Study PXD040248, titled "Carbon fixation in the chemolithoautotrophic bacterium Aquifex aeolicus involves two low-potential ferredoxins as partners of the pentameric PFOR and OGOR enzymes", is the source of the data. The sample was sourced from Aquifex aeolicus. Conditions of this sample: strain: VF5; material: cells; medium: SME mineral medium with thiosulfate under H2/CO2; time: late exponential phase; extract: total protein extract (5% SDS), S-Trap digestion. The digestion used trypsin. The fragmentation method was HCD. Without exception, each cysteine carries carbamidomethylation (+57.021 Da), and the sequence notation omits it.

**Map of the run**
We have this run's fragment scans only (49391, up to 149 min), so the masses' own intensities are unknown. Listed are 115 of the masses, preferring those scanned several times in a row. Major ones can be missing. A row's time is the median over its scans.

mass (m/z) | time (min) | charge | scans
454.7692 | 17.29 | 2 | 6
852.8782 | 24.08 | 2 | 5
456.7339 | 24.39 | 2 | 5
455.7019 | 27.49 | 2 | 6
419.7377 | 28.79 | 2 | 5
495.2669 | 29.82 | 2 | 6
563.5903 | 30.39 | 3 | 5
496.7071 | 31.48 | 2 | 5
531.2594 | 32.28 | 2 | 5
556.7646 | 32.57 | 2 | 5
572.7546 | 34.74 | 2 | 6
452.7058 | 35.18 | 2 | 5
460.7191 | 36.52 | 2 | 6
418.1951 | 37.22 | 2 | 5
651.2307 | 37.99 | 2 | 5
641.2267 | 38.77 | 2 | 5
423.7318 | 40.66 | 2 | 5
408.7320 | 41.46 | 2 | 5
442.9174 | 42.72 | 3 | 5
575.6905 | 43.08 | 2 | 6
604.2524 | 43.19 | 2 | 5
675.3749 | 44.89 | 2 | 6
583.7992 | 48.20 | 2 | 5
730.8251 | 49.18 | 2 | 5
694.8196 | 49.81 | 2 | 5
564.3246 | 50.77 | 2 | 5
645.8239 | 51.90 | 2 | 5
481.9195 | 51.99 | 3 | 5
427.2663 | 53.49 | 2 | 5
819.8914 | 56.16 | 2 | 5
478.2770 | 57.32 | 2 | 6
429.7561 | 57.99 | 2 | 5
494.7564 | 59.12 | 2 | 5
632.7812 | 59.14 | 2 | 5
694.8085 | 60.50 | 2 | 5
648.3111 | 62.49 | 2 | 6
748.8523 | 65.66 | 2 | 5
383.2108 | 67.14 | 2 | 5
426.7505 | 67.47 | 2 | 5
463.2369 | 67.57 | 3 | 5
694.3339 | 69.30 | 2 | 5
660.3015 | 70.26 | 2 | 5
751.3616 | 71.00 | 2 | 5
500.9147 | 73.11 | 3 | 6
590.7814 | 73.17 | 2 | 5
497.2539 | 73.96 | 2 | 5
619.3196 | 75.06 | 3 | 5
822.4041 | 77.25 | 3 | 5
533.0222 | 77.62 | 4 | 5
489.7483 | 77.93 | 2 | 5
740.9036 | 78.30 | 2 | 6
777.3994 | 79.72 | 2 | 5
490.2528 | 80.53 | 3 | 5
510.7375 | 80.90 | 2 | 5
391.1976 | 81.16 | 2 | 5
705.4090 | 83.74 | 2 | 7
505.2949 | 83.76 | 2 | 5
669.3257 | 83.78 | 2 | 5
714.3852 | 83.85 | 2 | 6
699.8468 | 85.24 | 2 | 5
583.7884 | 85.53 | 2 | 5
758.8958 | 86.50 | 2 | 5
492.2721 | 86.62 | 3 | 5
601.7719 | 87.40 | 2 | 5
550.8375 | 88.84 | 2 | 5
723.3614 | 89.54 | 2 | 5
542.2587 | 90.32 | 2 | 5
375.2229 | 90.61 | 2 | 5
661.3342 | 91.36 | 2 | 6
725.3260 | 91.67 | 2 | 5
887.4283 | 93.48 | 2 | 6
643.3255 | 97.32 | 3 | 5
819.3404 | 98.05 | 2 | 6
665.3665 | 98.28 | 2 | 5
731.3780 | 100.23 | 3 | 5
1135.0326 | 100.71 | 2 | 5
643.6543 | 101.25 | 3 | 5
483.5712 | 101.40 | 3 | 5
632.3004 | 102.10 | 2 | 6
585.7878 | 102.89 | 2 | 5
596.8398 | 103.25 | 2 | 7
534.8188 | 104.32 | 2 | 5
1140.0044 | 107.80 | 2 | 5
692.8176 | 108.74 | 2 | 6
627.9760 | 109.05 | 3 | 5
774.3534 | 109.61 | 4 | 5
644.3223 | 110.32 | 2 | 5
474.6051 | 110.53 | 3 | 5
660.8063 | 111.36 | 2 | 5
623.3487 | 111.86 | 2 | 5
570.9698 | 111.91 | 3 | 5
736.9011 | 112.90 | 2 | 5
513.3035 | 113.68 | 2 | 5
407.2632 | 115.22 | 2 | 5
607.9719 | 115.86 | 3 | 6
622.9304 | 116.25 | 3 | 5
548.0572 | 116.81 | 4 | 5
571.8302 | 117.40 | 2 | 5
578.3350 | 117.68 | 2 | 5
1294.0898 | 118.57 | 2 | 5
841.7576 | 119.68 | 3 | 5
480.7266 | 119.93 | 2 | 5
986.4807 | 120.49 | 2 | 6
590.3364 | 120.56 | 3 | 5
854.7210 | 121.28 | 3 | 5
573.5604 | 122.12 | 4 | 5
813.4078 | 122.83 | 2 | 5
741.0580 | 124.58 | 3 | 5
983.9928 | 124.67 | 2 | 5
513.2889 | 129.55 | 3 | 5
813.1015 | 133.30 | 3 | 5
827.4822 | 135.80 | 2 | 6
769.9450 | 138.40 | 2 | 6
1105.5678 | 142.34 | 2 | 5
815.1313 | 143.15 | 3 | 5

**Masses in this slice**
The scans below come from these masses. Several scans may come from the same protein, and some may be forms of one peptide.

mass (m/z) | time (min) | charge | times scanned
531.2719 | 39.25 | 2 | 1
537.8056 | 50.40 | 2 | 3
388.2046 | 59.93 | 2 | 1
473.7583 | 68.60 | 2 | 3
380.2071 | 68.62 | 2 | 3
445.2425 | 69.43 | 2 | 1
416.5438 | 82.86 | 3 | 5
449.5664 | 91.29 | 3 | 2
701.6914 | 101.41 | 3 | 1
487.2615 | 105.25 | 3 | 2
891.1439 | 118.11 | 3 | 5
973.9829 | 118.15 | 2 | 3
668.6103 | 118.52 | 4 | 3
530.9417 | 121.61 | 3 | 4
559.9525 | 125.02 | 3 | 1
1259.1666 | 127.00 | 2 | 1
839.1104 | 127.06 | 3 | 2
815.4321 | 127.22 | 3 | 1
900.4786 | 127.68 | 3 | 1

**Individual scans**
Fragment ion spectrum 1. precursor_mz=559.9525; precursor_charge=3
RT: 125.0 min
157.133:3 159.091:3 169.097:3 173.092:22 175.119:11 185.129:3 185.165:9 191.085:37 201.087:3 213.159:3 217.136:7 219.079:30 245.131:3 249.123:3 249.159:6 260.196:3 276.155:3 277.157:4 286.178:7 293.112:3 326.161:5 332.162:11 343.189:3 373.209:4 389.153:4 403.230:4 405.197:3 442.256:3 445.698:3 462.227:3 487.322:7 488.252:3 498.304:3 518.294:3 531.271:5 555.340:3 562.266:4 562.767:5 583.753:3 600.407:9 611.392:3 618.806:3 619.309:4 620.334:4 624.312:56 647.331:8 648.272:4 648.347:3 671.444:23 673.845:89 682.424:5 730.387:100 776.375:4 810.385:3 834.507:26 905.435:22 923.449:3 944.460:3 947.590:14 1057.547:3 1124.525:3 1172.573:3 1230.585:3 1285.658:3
Marked peaks:
730.387 y11²⁺
673.845 y10²⁺
624.312 y9²⁺
191.085 a2
219.079 b2
905.435 y7
175.119 y1
332.162 b3
185.165 internal IV-CO
217.136 internal MI-CO
531.271 y8²⁺
403.230 y3
159.091 immonium W
442.256 internal VWR
343.189 internal WR
245.131 internal MI
555.340 internal IVWR
1230.585 y9-NH3
213.159 internal IV
Matches:
#1 SMIVWRPFEEVER | 99%
Source protein: Small heat shock protein (Class I) (hspC, O67316)
Apparently also in the isolation window: TALYAIGGILK (2+), giving b2 173.092, y2 260.196, b3 286.178, y5 487.322, y6 600.407, y7 671.444, y8 834.507, y9 947.590

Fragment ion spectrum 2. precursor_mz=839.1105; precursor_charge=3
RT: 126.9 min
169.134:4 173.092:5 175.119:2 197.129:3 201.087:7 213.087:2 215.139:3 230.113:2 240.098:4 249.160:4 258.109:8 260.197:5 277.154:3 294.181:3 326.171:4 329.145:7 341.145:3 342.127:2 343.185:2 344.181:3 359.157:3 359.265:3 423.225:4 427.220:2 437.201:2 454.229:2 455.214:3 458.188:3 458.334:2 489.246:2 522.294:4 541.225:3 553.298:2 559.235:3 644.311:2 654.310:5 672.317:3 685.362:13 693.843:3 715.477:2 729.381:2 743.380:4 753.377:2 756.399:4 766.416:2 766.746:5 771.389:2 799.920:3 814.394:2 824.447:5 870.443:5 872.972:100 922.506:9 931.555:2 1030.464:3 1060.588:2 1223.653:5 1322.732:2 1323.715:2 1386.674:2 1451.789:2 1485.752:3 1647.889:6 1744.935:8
Marked peaks:
872.972 y15²⁺
922.506 y16²⁺
1744.935 y15
258.109 internal EQ
201.087 b2
329.145 b3
1647.889 y14
173.092 a2
824.447 y14²⁺
654.310 b6-H2O
1223.653 y10
260.197 y2
326.171 internal PVE
169.134 internal VP-CO
522.294 internal PPVEV
240.098 internal EQ-H2O
423.225 internal PPVE
215.139 internal TL
672.317 b6
458.188 b4
541.225 b5-H2O
359.265 y3
197.129 internal VP
344.181 internal ETL
359.157 internal QET
341.145 internal QET-H2O
559.235 b5
294.181 internal VPP
715.477 y6
1322.732 y11
1060.588 y9
753.377 b7-H2O
458.334 y4
771.389 b7
230.113 internal EQ-CO
Matches:
#1 AEQETLVPPVEVYETDKEVVIK | 99%
Source protein: Small heat shock protein (Class I) (hspC, O67316)

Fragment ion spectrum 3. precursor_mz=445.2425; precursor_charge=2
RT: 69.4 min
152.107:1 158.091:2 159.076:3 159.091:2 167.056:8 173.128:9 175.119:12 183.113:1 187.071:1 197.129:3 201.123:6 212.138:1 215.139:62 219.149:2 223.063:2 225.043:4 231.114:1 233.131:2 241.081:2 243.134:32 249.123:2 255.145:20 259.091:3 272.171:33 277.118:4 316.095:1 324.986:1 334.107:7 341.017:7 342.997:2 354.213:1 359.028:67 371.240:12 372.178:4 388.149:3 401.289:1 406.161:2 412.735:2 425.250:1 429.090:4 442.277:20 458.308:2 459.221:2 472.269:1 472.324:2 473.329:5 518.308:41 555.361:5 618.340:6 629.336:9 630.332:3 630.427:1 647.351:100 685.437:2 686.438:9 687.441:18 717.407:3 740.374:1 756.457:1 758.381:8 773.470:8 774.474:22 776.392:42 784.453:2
Marked peaks:
647.351 y5
215.139 a2
776.392 y6
518.308 y4
272.171 y2
243.134 b2
255.145 y2-NH3
175.119 y1
371.240 y3
629.336 y5-H2O
758.381 y6-H2O
372.178 b3
277.118 internal EF
197.129 internal VP
259.091 internal EE
388.149 internal EEF-H2O
241.081 internal EE-H2O
249.123 internal EF-CO
406.161 internal EEF
158.091 y1-NH3
354.213 y3-NH3
Matches:
#1 LEEFVPR | 99%
Source protein: Small heat shock protein (Class I) (hspC, O67316)

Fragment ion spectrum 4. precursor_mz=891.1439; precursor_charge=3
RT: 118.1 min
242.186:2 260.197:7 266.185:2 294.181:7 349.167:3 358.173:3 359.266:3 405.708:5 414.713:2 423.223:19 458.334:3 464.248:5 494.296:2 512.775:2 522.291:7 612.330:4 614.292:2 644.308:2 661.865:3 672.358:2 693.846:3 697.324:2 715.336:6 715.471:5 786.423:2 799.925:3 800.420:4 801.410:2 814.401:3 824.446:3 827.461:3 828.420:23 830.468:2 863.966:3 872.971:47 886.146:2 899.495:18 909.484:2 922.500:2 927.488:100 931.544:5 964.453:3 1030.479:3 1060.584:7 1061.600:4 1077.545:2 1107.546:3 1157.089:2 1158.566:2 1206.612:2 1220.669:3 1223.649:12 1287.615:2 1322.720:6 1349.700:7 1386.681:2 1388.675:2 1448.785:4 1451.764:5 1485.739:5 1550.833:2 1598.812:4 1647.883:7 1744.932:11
Compared with scan 2, the neutral mass is about 156.10 Da heavier. Recurring here: that scan's y9, y10, y11, y14, y14²⁺, y15, y15²⁺ and y16²⁺. Moved by the same mass: scan 2's b4 to 614.292 (b5 here), b5 to 715.336 (b6 here), b6 to 828.420 (b7 here), b7 to 927.488 (b8 here).
Marked peaks:
927.488 b8
872.971 y15²⁺
828.420 b7
423.223 internal PPVE
899.495 a8
1223.649 y10
1744.932 y15
1060.584 y9
1647.883 y14
294.181 internal VPP
522.291 y9-NH3²⁺
1349.700 b12
260.197 y2
1322.720 y11
715.336 b6
715.471 y6
1451.764 y12
464.248 b8²⁺
405.708 b7-H2O²⁺
931.544 y8
800.420 a7
612.330 y10²⁺
1448.785 b13
824.446 y14²⁺
1220.669 b11
359.266 y3
661.865 y11²⁺
358.173 b6²⁺
458.334 y4
1107.546 b19²⁺
863.966 y15-H2O²⁺
349.167 b6-H2O²⁺
1550.833 y13
697.324 b6-H2O
1157.089 b20²⁺
614.292 b5
1206.612 b21²⁺
414.713 b7²⁺
512.775 b9²⁺
242.186 y2-H2O
909.484 b8-H2O
922.500 y16²⁺
Matches:
#1 RAEQETLVPPVEVYETDKEVVIK | 99%
Source protein: Small heat shock protein (Class I) (hspC, O67316)

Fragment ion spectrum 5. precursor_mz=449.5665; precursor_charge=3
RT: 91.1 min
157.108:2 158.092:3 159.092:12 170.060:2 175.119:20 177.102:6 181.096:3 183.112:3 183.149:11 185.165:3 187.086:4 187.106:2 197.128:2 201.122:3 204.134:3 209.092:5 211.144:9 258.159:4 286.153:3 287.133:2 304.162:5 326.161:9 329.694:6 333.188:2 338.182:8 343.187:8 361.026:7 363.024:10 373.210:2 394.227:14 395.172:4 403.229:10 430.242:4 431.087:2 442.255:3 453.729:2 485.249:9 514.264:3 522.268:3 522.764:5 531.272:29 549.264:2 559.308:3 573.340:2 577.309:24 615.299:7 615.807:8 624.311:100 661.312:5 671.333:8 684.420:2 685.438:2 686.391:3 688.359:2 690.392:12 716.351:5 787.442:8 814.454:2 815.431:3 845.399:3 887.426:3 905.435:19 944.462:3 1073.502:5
Compared with scan 1, this peptide measures about 331.16 Da lighter. The peaks in common include scan 1's y1, y3, y7, y8²⁺ and y9²⁺.
Marked peaks:
624.311 y9²⁺
531.272 y8²⁺
175.119 y1
905.435 y7
159.092 immonium W
403.229 y3
343.187 internal WR
661.312 y5
304.162 y2
258.159 a2
887.426 y7-H2O
286.153 b2
514.264 y4-H2O
158.092 y1-NH3
522.268 b8²⁺
442.255 b3
944.462 b7
287.133 y2-NH3
157.108 y1-H2O
Matches:
#1 VWRPFEEVER | 99%
Source protein: Small heat shock protein (Class I) (hspC, O67316)

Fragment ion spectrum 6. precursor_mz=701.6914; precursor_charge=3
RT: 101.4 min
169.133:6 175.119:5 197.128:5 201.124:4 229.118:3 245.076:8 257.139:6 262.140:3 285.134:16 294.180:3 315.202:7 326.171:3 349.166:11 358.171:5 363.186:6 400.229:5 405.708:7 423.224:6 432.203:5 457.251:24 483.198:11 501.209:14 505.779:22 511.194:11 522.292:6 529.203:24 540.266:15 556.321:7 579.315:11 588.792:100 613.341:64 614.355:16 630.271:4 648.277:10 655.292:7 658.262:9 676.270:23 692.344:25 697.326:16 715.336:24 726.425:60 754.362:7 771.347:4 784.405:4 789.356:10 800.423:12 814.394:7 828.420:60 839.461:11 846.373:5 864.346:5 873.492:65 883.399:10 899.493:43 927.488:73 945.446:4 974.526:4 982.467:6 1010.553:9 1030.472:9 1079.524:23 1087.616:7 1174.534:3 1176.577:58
Relative to scan 4, the neutral mass is about 568.36 Da lighter. Shared peaks include scan 4's b6, b6²⁺, b7 and b8. Moved by the same mass: scan 4's y8 to 363.186 (y3 here), y10 to 655.292 (y5 here), y11 to 754.362 (y6 here), y12 to 883.399 (y7 here), y13 to 982.467 (y8 here).
Marked peaks:
588.792 y10²⁺
927.488 b8
828.420 b7
1176.577 y10
899.493 a8
715.336 b6
1079.524 y9
697.326 b6-H2O
540.266 y9²⁺
800.423 a7
349.166 b6-H2O²⁺
883.399 y7
655.292 y5
754.362 y6
405.708 b7-H2O²⁺
363.186 y3
522.292 internal PPVEV
423.224 internal PPVE
169.133 internal VP-CO
982.467 y8
358.171 b6²⁺
197.128 internal VP
201.124 internal VE-CO
294.180 internal VPP
229.118 internal VE
326.171 internal PVE
262.140 y2
Matches:
#1 RAEQETLVPPVEVYETDK | 99%
Source protein: Small heat shock protein (Class I) (hspC, O67316)
Apparently also in the isolation window: EDFHFIGVGPAGR (2+), giving y1 175.119, b2 245.076, y4 400.229, y5 457.251, b4 529.203, y6 556.321, y7 613.341, b5 676.270, y8 726.425, b6 789.356, b7 846.373, y9 873.492, b8 945.446, y10 1010.553

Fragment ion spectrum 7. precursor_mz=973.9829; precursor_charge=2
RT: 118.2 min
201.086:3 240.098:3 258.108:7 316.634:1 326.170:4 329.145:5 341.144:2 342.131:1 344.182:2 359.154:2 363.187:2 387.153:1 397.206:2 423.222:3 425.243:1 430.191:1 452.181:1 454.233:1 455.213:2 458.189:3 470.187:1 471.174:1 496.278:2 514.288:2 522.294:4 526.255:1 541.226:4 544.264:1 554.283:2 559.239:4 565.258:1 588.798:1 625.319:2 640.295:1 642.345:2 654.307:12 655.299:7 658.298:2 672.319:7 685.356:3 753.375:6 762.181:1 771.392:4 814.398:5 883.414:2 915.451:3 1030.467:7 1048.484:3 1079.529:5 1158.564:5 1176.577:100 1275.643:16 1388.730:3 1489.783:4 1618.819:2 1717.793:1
Compared with scan 6, the neutral mass is about 156.10 Da lighter. Recurring here: scan 6's y3, y5, y7, y9, y10 and y10²⁺. Shifted by that mass: that scan's b6 to 559.239 (b5 here), b7 to 672.319 (b6 here), b8 to 771.392 (b7 here).
Marked peaks:
1176.577 y10
1275.643 y11
654.307 b6-H2O
672.319 b6
258.108 internal EQ
655.299 y5
753.375 b7-H2O
1079.529 y9
1158.564 y10-H2O
329.145 b3
1489.783 y13
522.294 internal PPVEV
541.226 b5-H2O
559.239 b5
771.392 b7
326.170 internal PVE
458.189 b4
685.356 internal PPVEVY
201.086 b2
423.222 internal PPVE
1388.730 y12
240.098 internal EQ-H2O
883.414 y7
341.144 internal QET-H2O
359.154 internal QET
344.182 internal ETL
363.187 y3
1618.819 y14
425.243 internal PVEV
387.153 internal EQE
588.798 y10²⁺
430.191 a4
Matches:
#1 AEQETLVPPVEVYETDK | 99%
Source protein: Small heat shock protein (Class I) (hspC, O67316)

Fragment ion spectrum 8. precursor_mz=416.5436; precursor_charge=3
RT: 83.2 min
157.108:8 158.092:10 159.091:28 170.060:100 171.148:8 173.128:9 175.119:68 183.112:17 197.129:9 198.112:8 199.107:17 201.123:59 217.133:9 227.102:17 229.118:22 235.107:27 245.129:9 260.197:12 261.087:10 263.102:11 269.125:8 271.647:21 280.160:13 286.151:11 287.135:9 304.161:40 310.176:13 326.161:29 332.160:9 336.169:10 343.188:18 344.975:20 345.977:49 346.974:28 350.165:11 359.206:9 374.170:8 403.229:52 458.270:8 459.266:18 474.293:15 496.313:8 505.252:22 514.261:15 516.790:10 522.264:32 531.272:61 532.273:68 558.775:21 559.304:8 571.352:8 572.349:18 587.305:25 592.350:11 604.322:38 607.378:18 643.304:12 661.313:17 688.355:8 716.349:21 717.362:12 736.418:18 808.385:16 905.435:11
Against scan 5, the neutral mass is about 99.07 Da lighter. Shared peaks include scan 5's y1, y2, y3, y5, y7 and y8²⁺. Moved by the same mass: that scan's b3 to 343.188 (b2 here).
Marked peaks:
532.273 y4
175.119 y1
531.272 y8²⁺
201.123 internal EV-CO
403.229 y3
304.161 y2
522.264 y8-H2O²⁺
326.161 b2-NH3
159.091 immonium W
587.305 b4
229.118 internal EV
716.349 b5
343.188 b2
661.313 y5
808.385 y6
514.261 y4-H2O
643.304 y5-H2O
905.435 y7
350.165 b5-NH3²⁺
286.151 y2-H2O
158.092 y1-NH3
287.135 y2-NH3
245.129 internal PF
217.133 internal PF-CO
374.170 internal PFE
157.108 y1-H2O
688.355 a5
Matches:
#1 WRPFEEVER | 99%
Source protein: Small heat shock protein (Class I) (hspC, O67316)

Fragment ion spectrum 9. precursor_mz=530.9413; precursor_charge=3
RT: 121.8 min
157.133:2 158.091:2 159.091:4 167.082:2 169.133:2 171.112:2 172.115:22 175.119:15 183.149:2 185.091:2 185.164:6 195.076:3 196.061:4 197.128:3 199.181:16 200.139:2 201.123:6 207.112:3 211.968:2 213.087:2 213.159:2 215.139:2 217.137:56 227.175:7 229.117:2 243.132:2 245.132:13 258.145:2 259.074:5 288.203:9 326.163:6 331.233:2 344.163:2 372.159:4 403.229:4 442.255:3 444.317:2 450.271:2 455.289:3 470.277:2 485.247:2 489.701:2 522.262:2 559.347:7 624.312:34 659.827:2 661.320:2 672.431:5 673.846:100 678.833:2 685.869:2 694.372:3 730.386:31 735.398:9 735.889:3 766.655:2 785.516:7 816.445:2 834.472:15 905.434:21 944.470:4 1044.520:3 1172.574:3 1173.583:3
Against scan 1, this peptide measures about 87.03 Da lighter. Shared peaks include scan 1's y1, y3, y7, y9²⁺, y10²⁺ and y11²⁺. Shifted by that mass: scan 1's b3 to 245.132 (b2 here).
Marked peaks:
673.846 y10²⁺
217.137 a2
624.312 y9²⁺
730.386 y11²⁺
905.434 y7
175.119 y1
245.132 b2
201.123 internal EV-CO
185.164 internal IV-CO
159.091 immonium W
403.229 y3
1044.520 y8-NH3
442.255 internal VWR
661.320 y5
158.091 y1-NH3
213.159 internal IV
522.262 y8-H2O²⁺
229.117 internal EV
Matches:
#1 MIVWRPFEEVER | 99%
Source protein: Small heat shock protein (Class I) (hspC, O67316)

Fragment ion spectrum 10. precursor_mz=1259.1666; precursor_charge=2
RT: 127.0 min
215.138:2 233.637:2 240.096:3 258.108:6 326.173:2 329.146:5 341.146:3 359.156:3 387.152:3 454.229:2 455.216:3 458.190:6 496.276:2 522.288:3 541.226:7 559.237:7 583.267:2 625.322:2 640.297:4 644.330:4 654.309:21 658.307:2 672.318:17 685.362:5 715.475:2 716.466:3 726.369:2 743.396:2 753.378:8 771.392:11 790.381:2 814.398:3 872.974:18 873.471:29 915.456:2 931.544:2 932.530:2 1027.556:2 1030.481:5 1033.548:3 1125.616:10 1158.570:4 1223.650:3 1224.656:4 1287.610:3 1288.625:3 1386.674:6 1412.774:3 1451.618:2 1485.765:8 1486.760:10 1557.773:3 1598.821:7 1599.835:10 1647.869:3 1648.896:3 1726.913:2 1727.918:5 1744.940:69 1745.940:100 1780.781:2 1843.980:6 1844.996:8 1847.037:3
Marked peaks:
1745.940 y15 M+1
1744.940 y15
873.471 y15²⁺ M+1
654.309 b6-H2O
872.974 y15²⁺
672.318 b6
771.392 b7
753.378 b7-H2O
1844.996 y16 M+1
541.226 b5-H2O
559.237 b5
1843.980 y16
458.190 b4
1727.918 y15-NH3
329.146 b3
644.330 a6
1224.656 y10 M+1
341.146 internal QET-H2O
359.156 internal QET
1647.869 y14
387.152 internal EQE
1223.650 y10
1726.913 y15-H2O
743.396 a7
715.475 y6
931.544 y8
326.173 internal PVE
Matches:
#1 AEQETLVPPVEVYETDKEVVIK selected as M+2 | 90%
Source protein: Small heat shock protein (Class I) (hspC, O67316)

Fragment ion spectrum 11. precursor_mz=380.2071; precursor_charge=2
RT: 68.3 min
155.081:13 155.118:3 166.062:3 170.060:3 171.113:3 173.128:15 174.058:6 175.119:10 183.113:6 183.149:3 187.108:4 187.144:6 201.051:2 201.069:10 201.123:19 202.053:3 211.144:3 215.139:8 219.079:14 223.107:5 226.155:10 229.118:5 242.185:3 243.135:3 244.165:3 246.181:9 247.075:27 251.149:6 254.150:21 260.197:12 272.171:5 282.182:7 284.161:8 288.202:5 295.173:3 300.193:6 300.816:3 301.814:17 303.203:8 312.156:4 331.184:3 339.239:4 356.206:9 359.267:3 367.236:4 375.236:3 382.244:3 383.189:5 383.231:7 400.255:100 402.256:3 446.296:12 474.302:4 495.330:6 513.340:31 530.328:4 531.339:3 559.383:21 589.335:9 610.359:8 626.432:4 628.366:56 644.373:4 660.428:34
Marked peaks:
400.255 y4
628.366 y6
513.340 y5
247.075 b2
254.150 internal PGV
219.079 a2
155.081 internal PG
246.181 y2
610.359 y6-H2O
303.203 y3
383.231 y4-NH3
229.118 internal DL
367.236 internal LPGV
183.149 internal LP-CO
211.144 internal LP
382.244 y4-H2O
Matches:
#1 MDLPGVK | 99%
Source protein: Small heat shock protein (Class I) (hspC, O67316)
Apparently also in the isolation window: VTLSVIK (2+), giving b2 201.123, y2 260.197, y3 359.267, y4 446.296, y5 559.383, y6 660.428

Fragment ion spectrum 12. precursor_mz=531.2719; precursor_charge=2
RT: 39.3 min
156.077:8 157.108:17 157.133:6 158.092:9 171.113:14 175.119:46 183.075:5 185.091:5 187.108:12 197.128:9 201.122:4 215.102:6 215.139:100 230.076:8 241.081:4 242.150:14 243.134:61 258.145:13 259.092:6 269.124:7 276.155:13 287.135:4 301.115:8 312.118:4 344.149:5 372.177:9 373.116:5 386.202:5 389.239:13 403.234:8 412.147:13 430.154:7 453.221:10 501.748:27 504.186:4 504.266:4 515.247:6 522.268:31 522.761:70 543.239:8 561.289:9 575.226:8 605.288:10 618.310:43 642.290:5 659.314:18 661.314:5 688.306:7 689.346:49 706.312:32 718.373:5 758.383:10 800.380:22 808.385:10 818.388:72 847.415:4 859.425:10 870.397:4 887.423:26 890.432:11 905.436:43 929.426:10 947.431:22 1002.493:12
Against scan 8, this peptide measures about 186.08 Da lighter. Shared peaks include scan 8's y1, y3, y5, y6 and y7.
Marked peaks:
522.761 precursor-NH3²⁺
175.119 y1
905.436 y7
522.268 precursor-H2O²⁺
887.423 b7
659.314 b5
157.108 y1-H2O
808.385 y6
758.383 b6
453.221 y7²⁺
859.425 a7
158.092 y1-NH3
403.234 y3
515.247 y4-NH3
386.202 y3-NH3
661.314 y5
642.290 b5-NH3
287.135 y2-NH3
870.397 b7-NH3
Matches:
#1 RPFEEVER | 99%
Source protein: Small heat shock protein (Class I) (hspC, O67316)

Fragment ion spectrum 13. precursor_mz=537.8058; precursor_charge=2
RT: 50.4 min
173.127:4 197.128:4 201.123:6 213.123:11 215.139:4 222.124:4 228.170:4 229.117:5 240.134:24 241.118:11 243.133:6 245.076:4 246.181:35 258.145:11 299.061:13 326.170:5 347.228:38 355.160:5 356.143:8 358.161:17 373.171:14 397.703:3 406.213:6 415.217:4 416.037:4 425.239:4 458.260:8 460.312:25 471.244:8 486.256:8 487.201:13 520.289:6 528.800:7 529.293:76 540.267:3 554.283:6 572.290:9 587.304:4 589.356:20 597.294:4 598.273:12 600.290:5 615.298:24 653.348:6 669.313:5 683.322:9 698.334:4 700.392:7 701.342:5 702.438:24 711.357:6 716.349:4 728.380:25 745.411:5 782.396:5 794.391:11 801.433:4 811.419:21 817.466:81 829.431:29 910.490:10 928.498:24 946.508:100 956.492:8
Marked peaks:
946.508 y8
817.466 y7
529.293 precursor-NH3²⁺
347.228 y3
246.181 y2
829.431 b7
460.312 y4
728.380 b6
240.134 b2-H2O
615.298 b5
702.438 y6
928.498 b8
811.419 b7-H2O
589.356 y5
358.161 internal EDI
373.171 b3
487.201 internal EDIE
598.273 b5-NH3
241.118 b2-NH3
258.145 b2
910.490 b8-H2O
356.143 b3-NH3
486.256 b4
471.244 internal DIEI
458.260 a4
700.392 a6
528.800 precursor-H2O²⁺
406.213 b7-H2O²⁺
243.133 internal IE
711.357 b6-NH3
201.123 internal TV
355.160 b3-H2O
229.117 internal DI
215.139 internal IT
801.433 a7
197.128 internal IT-H2O
415.217 b7²⁺
173.127 internal TV-CO
228.170 y2-H2O
245.076 internal ED
587.304 a5
Matches:
#1 KEDIEITVK | 99%
Source protein: Small heat shock protein (Class I) (hspC, O67316)

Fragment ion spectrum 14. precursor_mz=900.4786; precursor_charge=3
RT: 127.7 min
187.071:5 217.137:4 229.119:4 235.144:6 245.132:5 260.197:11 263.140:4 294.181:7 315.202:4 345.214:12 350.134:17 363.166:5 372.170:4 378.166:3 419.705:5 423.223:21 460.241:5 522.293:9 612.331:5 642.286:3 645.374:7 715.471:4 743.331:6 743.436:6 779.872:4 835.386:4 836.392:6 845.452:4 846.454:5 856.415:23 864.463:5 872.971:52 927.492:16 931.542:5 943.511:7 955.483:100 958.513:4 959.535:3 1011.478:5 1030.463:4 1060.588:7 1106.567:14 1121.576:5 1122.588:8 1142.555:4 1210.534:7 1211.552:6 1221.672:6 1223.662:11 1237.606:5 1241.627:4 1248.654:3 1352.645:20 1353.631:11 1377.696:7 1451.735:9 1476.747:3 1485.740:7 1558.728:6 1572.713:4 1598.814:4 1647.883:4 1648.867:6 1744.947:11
Against scan 4, this peptide measures about 28.00 Da heavier. Shared peaks include that scan's y6, y8, y9, y10, y10²⁺, y14, y15 and y15²⁺. Moved by the same mass, divided by the ion's charge: scan 4's b5 to 642.286, b6 to 743.331, b6²⁺ to 372.170, b7 to 856.415, b8 to 955.483.
Marked peaks:
955.483 b8
872.971 y15²⁺
856.415 b7
423.223 internal PPVE
927.492 a8
1744.947 y15
1223.662 y10
260.197 y2
522.293 internal PPVEV
1060.588 y9
1377.696 b12
294.181 internal VPP
743.331 b6
235.144 internal VY-CO
931.542 y8
864.463 y15-NH3²⁺
612.331 y10²⁺
363.166 b6-H2O²⁺
419.705 b7-H2O²⁺
229.119 internal VE
372.170 b6²⁺
715.471 y6
1647.883 y14
263.140 internal VY
642.286 b5
1248.654 b11
Matches:
#1 [Formyl]-RAEQETLVPPVEVYETDKEVVIK | 60%
Source protein: Small heat shock protein (Class I) (hspC, O67316), if the peptide is right

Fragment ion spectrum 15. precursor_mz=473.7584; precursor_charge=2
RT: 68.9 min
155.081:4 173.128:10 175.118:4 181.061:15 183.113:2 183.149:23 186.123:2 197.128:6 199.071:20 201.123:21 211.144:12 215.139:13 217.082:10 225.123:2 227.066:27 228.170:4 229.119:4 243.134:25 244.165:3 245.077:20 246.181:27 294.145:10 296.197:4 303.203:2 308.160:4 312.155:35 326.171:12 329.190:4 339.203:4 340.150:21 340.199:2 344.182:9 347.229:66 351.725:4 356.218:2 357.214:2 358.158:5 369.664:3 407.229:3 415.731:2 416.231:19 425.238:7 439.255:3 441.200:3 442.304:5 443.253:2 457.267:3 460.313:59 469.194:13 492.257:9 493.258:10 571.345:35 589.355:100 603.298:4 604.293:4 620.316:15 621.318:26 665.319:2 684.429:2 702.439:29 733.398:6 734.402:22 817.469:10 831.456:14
Compared with scan 13, the neutral mass is about 128.09 Da lighter. Shared peaks include that scan's y2, y3, y4, y5, y6 and y7. Moved by the same mass: that scan's b3 to 245.077 (b2 here), b4 to 358.158 (b3 here).
Marked peaks:
589.355 y5
347.229 y3
460.313 y4
571.345 y5-H2O
702.439 y6
246.181 y2
227.066 b2-H2O
243.134 internal IE
340.150 b3-H2O
201.123 internal TV
245.077 b2
469.194 b4-H2O
215.139 internal IT
326.171 internal EIT-H2O
173.128 internal TV-CO
817.469 y7
217.082 a2
344.182 internal EIT
197.128 internal IT-H2O
358.158 b3
442.304 y4-H2O
229.119 internal DI
351.725 y6²⁺
228.170 y2-H2O
457.267 internal IEIT
443.253 internal EITV
684.429 y6-H2O
183.113 internal TV-H2O
225.123 internal IE-H2O
356.218 internal IEI
Matches:
#1 EDIEITVK | 99%
Source protein: Small heat shock protein (Class I) (hspC, O67316)

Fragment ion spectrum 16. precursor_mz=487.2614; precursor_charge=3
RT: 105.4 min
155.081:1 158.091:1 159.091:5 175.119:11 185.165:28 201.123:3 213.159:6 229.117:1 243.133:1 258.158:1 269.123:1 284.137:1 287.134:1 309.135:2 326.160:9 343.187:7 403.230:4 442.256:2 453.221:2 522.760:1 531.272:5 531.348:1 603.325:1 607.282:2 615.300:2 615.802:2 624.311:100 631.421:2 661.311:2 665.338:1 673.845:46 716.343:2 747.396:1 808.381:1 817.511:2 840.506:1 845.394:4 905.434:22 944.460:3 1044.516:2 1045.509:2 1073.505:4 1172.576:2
Against scan 5, the neutral mass is about 113.08 Da heavier. Shared peaks include that scan's y1, y3, y5, y7, y8²⁺ and y9²⁺.
Marked peaks:
624.311 y9²⁺
673.845 y10²⁺
185.165 a2
905.434 y7
175.119 y1
343.187 internal WR
213.159 b2
159.091 immonium W
531.272 y8²⁺
403.230 y3
201.123 internal EV-CO
615.802 y9-NH3²⁺
453.221 y7²⁺
442.256 internal VWR
1044.516 y8-NH3
661.311 y5
615.300 y9-H2O²⁺
522.760 y8-NH3²⁺
665.338 y10-NH3²⁺
808.381 y6
229.117 internal EV
287.134 y2-NH3
158.091 y1-NH3
Matches:
#1 IVWRPFEEVER | 99%
Source protein: Small heat shock protein (Class I) (hspC, O67316)

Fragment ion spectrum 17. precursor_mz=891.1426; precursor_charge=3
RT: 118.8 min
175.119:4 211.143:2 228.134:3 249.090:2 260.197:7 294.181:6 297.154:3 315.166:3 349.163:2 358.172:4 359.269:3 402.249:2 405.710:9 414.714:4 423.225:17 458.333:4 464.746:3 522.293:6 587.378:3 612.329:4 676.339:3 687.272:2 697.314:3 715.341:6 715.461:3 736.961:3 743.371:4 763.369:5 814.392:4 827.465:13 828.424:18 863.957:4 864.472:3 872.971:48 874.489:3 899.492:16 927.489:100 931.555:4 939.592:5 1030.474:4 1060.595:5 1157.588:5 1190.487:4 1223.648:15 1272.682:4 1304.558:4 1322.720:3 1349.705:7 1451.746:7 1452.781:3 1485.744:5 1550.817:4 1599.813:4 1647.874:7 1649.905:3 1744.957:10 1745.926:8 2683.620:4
Same precursor as scan 4. The peaks in common include scan 4's y10, y10²⁺, y11, y12, y13, y14, y15 and y15²⁺.
Marked peaks:
927.489 b8
872.971 y15²⁺
828.424 b7
423.225 internal PPVE
899.492 a8
1223.648 y10
1744.957 y15
405.710 b7-H2O²⁺
260.197 y2
1451.746 y12
1647.874 y14
1349.705 b12
294.181 internal VPP
522.293 y9-NH3²⁺
715.341 b6
1060.595 y9
414.714 b7²⁺
612.329 y10²⁺
358.172 b6²⁺
931.555 y8
458.333 y4
863.957 y15-H2O²⁺
1550.817 y13
864.472 y15-NH3²⁺
697.314 b6-H2O
1322.720 y11
715.461 y6
359.269 y3
587.378 y5
349.163 b6-H2O²⁺
Matches:
#1 RAEQETLVPPVEVYETDKEVVIK | 99%
Source protein: Small heat shock protein (Class I) (hspC, O67316)

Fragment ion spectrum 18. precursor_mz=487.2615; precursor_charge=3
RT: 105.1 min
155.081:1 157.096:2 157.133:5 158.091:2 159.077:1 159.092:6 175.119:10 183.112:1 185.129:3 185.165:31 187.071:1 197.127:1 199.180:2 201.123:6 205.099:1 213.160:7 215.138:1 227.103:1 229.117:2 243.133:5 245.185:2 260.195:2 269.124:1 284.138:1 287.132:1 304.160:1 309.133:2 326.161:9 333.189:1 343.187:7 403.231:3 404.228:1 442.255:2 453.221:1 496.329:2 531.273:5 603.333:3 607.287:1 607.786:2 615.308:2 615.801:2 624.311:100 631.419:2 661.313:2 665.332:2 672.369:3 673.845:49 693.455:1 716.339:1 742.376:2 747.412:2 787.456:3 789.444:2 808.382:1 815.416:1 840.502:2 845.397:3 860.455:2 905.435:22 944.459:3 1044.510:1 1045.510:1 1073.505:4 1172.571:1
Same precursor as scan 16 and at about the same time. Recurring here: scan 16's y3, y5, y6, y7, y7²⁺, y8²⁺, y9²⁺ and y10²⁺.
Marked peaks:
624.311 y9²⁺
673.845 y10²⁺
185.165 a2
905.435 y7
175.119 y1
213.160 b2
343.187 internal WR
159.092 immonium W
201.123 internal EV-CO
531.273 y8²⁺
403.231 y3
615.801 y9-NH3²⁺
661.313 y5
665.332 y10-NH3²⁺
158.091 y1-NH3
615.308 y9-H2O²⁺
229.117 internal EV
442.255 internal VWR
453.221 y7²⁺
304.160 y2
1045.510 y8-NH3 M+1
808.382 y6
287.132 y2-NH3
1044.510 y8-NH3
Matches:
#1 IVWRPFEEVER | 99%
Source protein: Small heat shock protein (Class I) (hspC, O67316)

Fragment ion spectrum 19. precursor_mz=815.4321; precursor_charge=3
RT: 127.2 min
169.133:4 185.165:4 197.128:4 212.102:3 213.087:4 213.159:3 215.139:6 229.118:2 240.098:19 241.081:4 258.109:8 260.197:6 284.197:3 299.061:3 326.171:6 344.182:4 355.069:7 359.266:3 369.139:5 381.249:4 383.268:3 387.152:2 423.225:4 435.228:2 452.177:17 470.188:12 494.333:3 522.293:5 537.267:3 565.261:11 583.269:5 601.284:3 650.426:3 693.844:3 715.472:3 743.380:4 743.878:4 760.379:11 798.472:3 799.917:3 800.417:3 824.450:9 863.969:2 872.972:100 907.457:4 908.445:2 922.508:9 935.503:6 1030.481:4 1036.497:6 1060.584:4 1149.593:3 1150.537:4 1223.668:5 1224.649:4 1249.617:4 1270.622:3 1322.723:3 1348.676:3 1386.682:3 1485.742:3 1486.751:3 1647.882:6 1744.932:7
Compared with scan 2, this peptide measures about 71.04 Da lighter. Shared peaks include that scan's y6, y9, y11, y14, y14²⁺, y15, y15²⁺ and y16²⁺. Shifted by that mass: that scan's b3 to 258.109 (b2 here), b4 to 387.152 (b3 here), b6 to 601.284 (b5 here).
Marked peaks:
872.972 y15²⁺
240.098 b2-H2O
470.188 b4-H2O
922.508 y16²⁺
824.450 y14²⁺
258.109 b2
1744.932 y15
326.171 internal PVE
260.197 y2
1647.882 y14
215.139 internal TL
369.139 b3-H2O
583.269 b5-H2O
522.293 internal PPVEV
185.165 internal LV-CO
423.225 internal PPVE
197.128 internal VP
241.081 b2-NH3
1060.584 y9
169.133 internal VP-CO
344.182 internal ETL
213.159 internal LV
1322.723 y11
715.472 y6
1149.593 b20²⁺
601.284 b5
359.266 y3
387.152 b3
229.118 internal VE
863.969 y15-H2O²⁺
Matches:
#1 EQETLVPPVEVYETDKEVVIK | 99%
Source protein: Small heat shock protein (Class I) (hspC, O67316)

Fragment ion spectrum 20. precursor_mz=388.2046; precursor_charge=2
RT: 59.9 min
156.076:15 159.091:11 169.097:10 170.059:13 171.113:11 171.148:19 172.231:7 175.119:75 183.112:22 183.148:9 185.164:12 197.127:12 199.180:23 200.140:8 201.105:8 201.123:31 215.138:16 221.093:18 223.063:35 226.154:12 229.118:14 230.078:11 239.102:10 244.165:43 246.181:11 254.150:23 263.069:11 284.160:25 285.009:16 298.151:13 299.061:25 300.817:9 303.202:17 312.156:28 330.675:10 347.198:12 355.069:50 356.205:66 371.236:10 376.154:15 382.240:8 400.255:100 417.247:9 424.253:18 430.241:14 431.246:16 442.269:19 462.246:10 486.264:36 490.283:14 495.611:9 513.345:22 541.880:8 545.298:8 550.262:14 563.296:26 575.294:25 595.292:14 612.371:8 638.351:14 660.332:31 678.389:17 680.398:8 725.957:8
Compared with scan 11, this peptide measures about 16.00 Da heavier. The peaks in common include scan 11's y2, y3, y4 and y5. Moved by the same mass: that scan's b2 to 263.069.
Marked peaks:
400.255 y4
356.205 precursor-CH4SO²⁺
312.156 b3-CH4SO
513.345 y5
303.202 y3
376.154 b3
246.181 y2
263.069 b2
Matches:
#1 M[Oxidation]DLPGVK | 90%
Source protein: Small heat shock protein (Class I) (hspC, O67316)

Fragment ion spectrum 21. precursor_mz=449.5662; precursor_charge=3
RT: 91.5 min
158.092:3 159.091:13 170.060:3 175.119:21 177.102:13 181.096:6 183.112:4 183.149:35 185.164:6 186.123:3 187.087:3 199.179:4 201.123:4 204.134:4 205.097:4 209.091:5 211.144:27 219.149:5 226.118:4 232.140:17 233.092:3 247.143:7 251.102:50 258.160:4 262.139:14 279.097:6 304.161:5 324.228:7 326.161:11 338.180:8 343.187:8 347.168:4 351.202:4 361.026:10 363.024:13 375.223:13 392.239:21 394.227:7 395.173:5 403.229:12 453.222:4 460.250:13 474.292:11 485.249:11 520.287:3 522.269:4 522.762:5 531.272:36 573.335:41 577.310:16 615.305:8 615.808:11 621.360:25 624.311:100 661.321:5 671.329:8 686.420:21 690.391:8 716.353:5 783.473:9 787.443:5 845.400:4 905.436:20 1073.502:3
The same precursor as scan 5 and at about the same time. Shared peaks include scan 5's b8²⁺, y1, y2, y3, y5, y7, y8²⁺ and y9²⁺.
Marked peaks:
624.311 y9²⁺
531.272 y8²⁺
175.119 y1
905.436 y7
159.091 immonium W
403.229 y3
615.808 y9-H2O²⁺ M+1
615.305 y9-H2O²⁺
522.762 y8-NH3²⁺
661.321 y5
304.161 y2
453.222 y7²⁺
258.160 a2
522.269 b8²⁺
158.092 y1-NH3
Matches:
#1 VWRPFEEVER | 99%
Source protein: Small heat shock protein (Class I) (hspC, O67316)

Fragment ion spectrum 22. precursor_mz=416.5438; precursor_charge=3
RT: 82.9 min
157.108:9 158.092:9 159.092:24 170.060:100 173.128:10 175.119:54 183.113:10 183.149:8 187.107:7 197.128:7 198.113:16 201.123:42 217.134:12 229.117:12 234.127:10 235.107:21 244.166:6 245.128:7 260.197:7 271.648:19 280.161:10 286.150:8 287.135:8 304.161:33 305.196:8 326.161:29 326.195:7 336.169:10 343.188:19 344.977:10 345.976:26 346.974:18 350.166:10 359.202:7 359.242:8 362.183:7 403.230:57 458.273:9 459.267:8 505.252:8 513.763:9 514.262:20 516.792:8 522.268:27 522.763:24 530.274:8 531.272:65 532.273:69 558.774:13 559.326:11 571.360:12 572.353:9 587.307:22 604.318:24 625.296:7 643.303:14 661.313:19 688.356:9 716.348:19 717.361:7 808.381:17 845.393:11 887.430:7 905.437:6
The same precursor as scan 8 and at about the same time. The peaks in common include scan 8's y1, y2, y3, y4, y5, y6, y7 and y8²⁺.
Marked peaks:
532.273 y4
531.272 y8²⁺
403.230 y3
175.119 y1
201.123 internal EV-CO
304.161 y2
326.161 b2-NH3
522.268 y8-H2O²⁺
522.763 y8-NH3²⁺
159.092 immonium W
587.307 b4
514.262 y4-H2O
716.348 b5
661.313 y5
343.188 b2
808.381 y6
643.303 y5-H2O
217.134 internal PF-CO
229.117 internal EV
845.393 b6
350.166 b5-NH3²⁺
157.108 y1-H2O
158.092 y1-NH3
688.356 a5
286.150 y2-H2O
530.274 internal RPFE
287.135 y2-NH3
245.128 internal PF
887.430 y7-H2O
905.437 y7
Matches:
#1 WRPFEEVER | 99%
Source protein: Small heat shock protein (Class I) (hspC, O67316)

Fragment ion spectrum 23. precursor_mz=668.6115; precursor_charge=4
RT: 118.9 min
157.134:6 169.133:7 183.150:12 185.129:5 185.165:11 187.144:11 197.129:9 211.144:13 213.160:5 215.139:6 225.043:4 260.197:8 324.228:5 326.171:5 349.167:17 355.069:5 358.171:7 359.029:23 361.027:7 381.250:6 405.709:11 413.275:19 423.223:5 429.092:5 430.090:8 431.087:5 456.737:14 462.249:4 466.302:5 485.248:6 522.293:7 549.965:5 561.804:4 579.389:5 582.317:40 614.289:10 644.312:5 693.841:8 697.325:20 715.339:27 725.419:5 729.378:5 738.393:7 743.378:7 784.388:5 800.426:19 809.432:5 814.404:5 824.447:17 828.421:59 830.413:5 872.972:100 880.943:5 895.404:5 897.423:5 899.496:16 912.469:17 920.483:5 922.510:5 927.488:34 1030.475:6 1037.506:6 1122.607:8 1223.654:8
Same neutral mass as scan 4, in a different charge state. Shared peaks include scan 4's b6²⁺, b7, b8, y2, y10, y14²⁺, y15²⁺ and y16²⁺.
Marked peaks:
872.972 y15²⁺
828.421 b7
582.317 y15³⁺
927.488 b8
715.339 b6
697.325 b6-H2O
800.426 a7
824.447 y14²⁺
912.469 b16-H2O²⁺
349.167 b6-H2O²⁺
899.496 a8
185.165 internal LV-CO
187.144 internal TL-CO
405.709 b7-H2O²⁺
614.289 b5
197.129 internal VP
260.197 y2
1223.654 y10
522.293 internal PPVEV
358.171 b6²⁺
169.133 internal VP-CO
485.248 b4
215.139 internal TL
213.160 internal LV
549.965 y14³⁺
326.171 internal PVE
423.223 internal PPVE
922.510 y16²⁺
Matches:
#1 RAEQETLVPPVEVYETDKEVVIK | 90%
Source protein: Small heat shock protein (Class I) (hspC, O67316)

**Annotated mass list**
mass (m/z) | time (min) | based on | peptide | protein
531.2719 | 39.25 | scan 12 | RPFEEVER | hspC
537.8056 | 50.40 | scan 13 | KEDIEITVK | hspC
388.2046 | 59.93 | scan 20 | M[Oxidation]DLPGVK | hspC
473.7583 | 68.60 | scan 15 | EDIEITVK | hspC
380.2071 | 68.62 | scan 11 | MDLPGVK | hspC
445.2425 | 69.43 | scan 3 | LEEFVPR | hspC
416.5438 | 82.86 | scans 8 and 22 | WRPFEEVER | hspC
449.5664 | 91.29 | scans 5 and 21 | VWRPFEEVER | hspC
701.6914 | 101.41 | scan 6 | RAEQETLVPPVEVYETDK | hspC
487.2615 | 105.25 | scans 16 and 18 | IVWRPFEEVER | hspC
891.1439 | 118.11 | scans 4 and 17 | RAEQETLVPPVEVYETDKEVVIK | hspC
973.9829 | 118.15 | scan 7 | AEQETLVPPVEVYETDK | hspC
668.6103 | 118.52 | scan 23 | RAEQETLVPPVEVYETDKEVVIK | hspC
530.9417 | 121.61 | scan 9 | MIVWRPFEEVER | hspC
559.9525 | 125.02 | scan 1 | SMIVWRPFEEVER | hspC
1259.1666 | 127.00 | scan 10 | AEQETLVPPVEVYETDKEVVIK selected as M+2 | hspC
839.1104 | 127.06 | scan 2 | AEQETLVPPVEVYETDKEVVIK | hspC
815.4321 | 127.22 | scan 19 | EQETLVPPVEVYETDKEVVIK | hspC
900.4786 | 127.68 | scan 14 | [Formyl]-RAEQETLVPPVEVYETDKEVVIK (uncertain) | hspC, if the peptide is right

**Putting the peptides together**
- Scans 1, 2, 3, 4, 5, 6, 7, 8, 9, 10, 11, 12, 13, 15, 16, 17, 18, 19, 20, 21, 22 and 23: 15 peptides of Small heat shock protein (Class I) (hspC, O67316). These scans cover residues 5-17 and 26-71 of its 144 residues. Scan 14 may belong here too.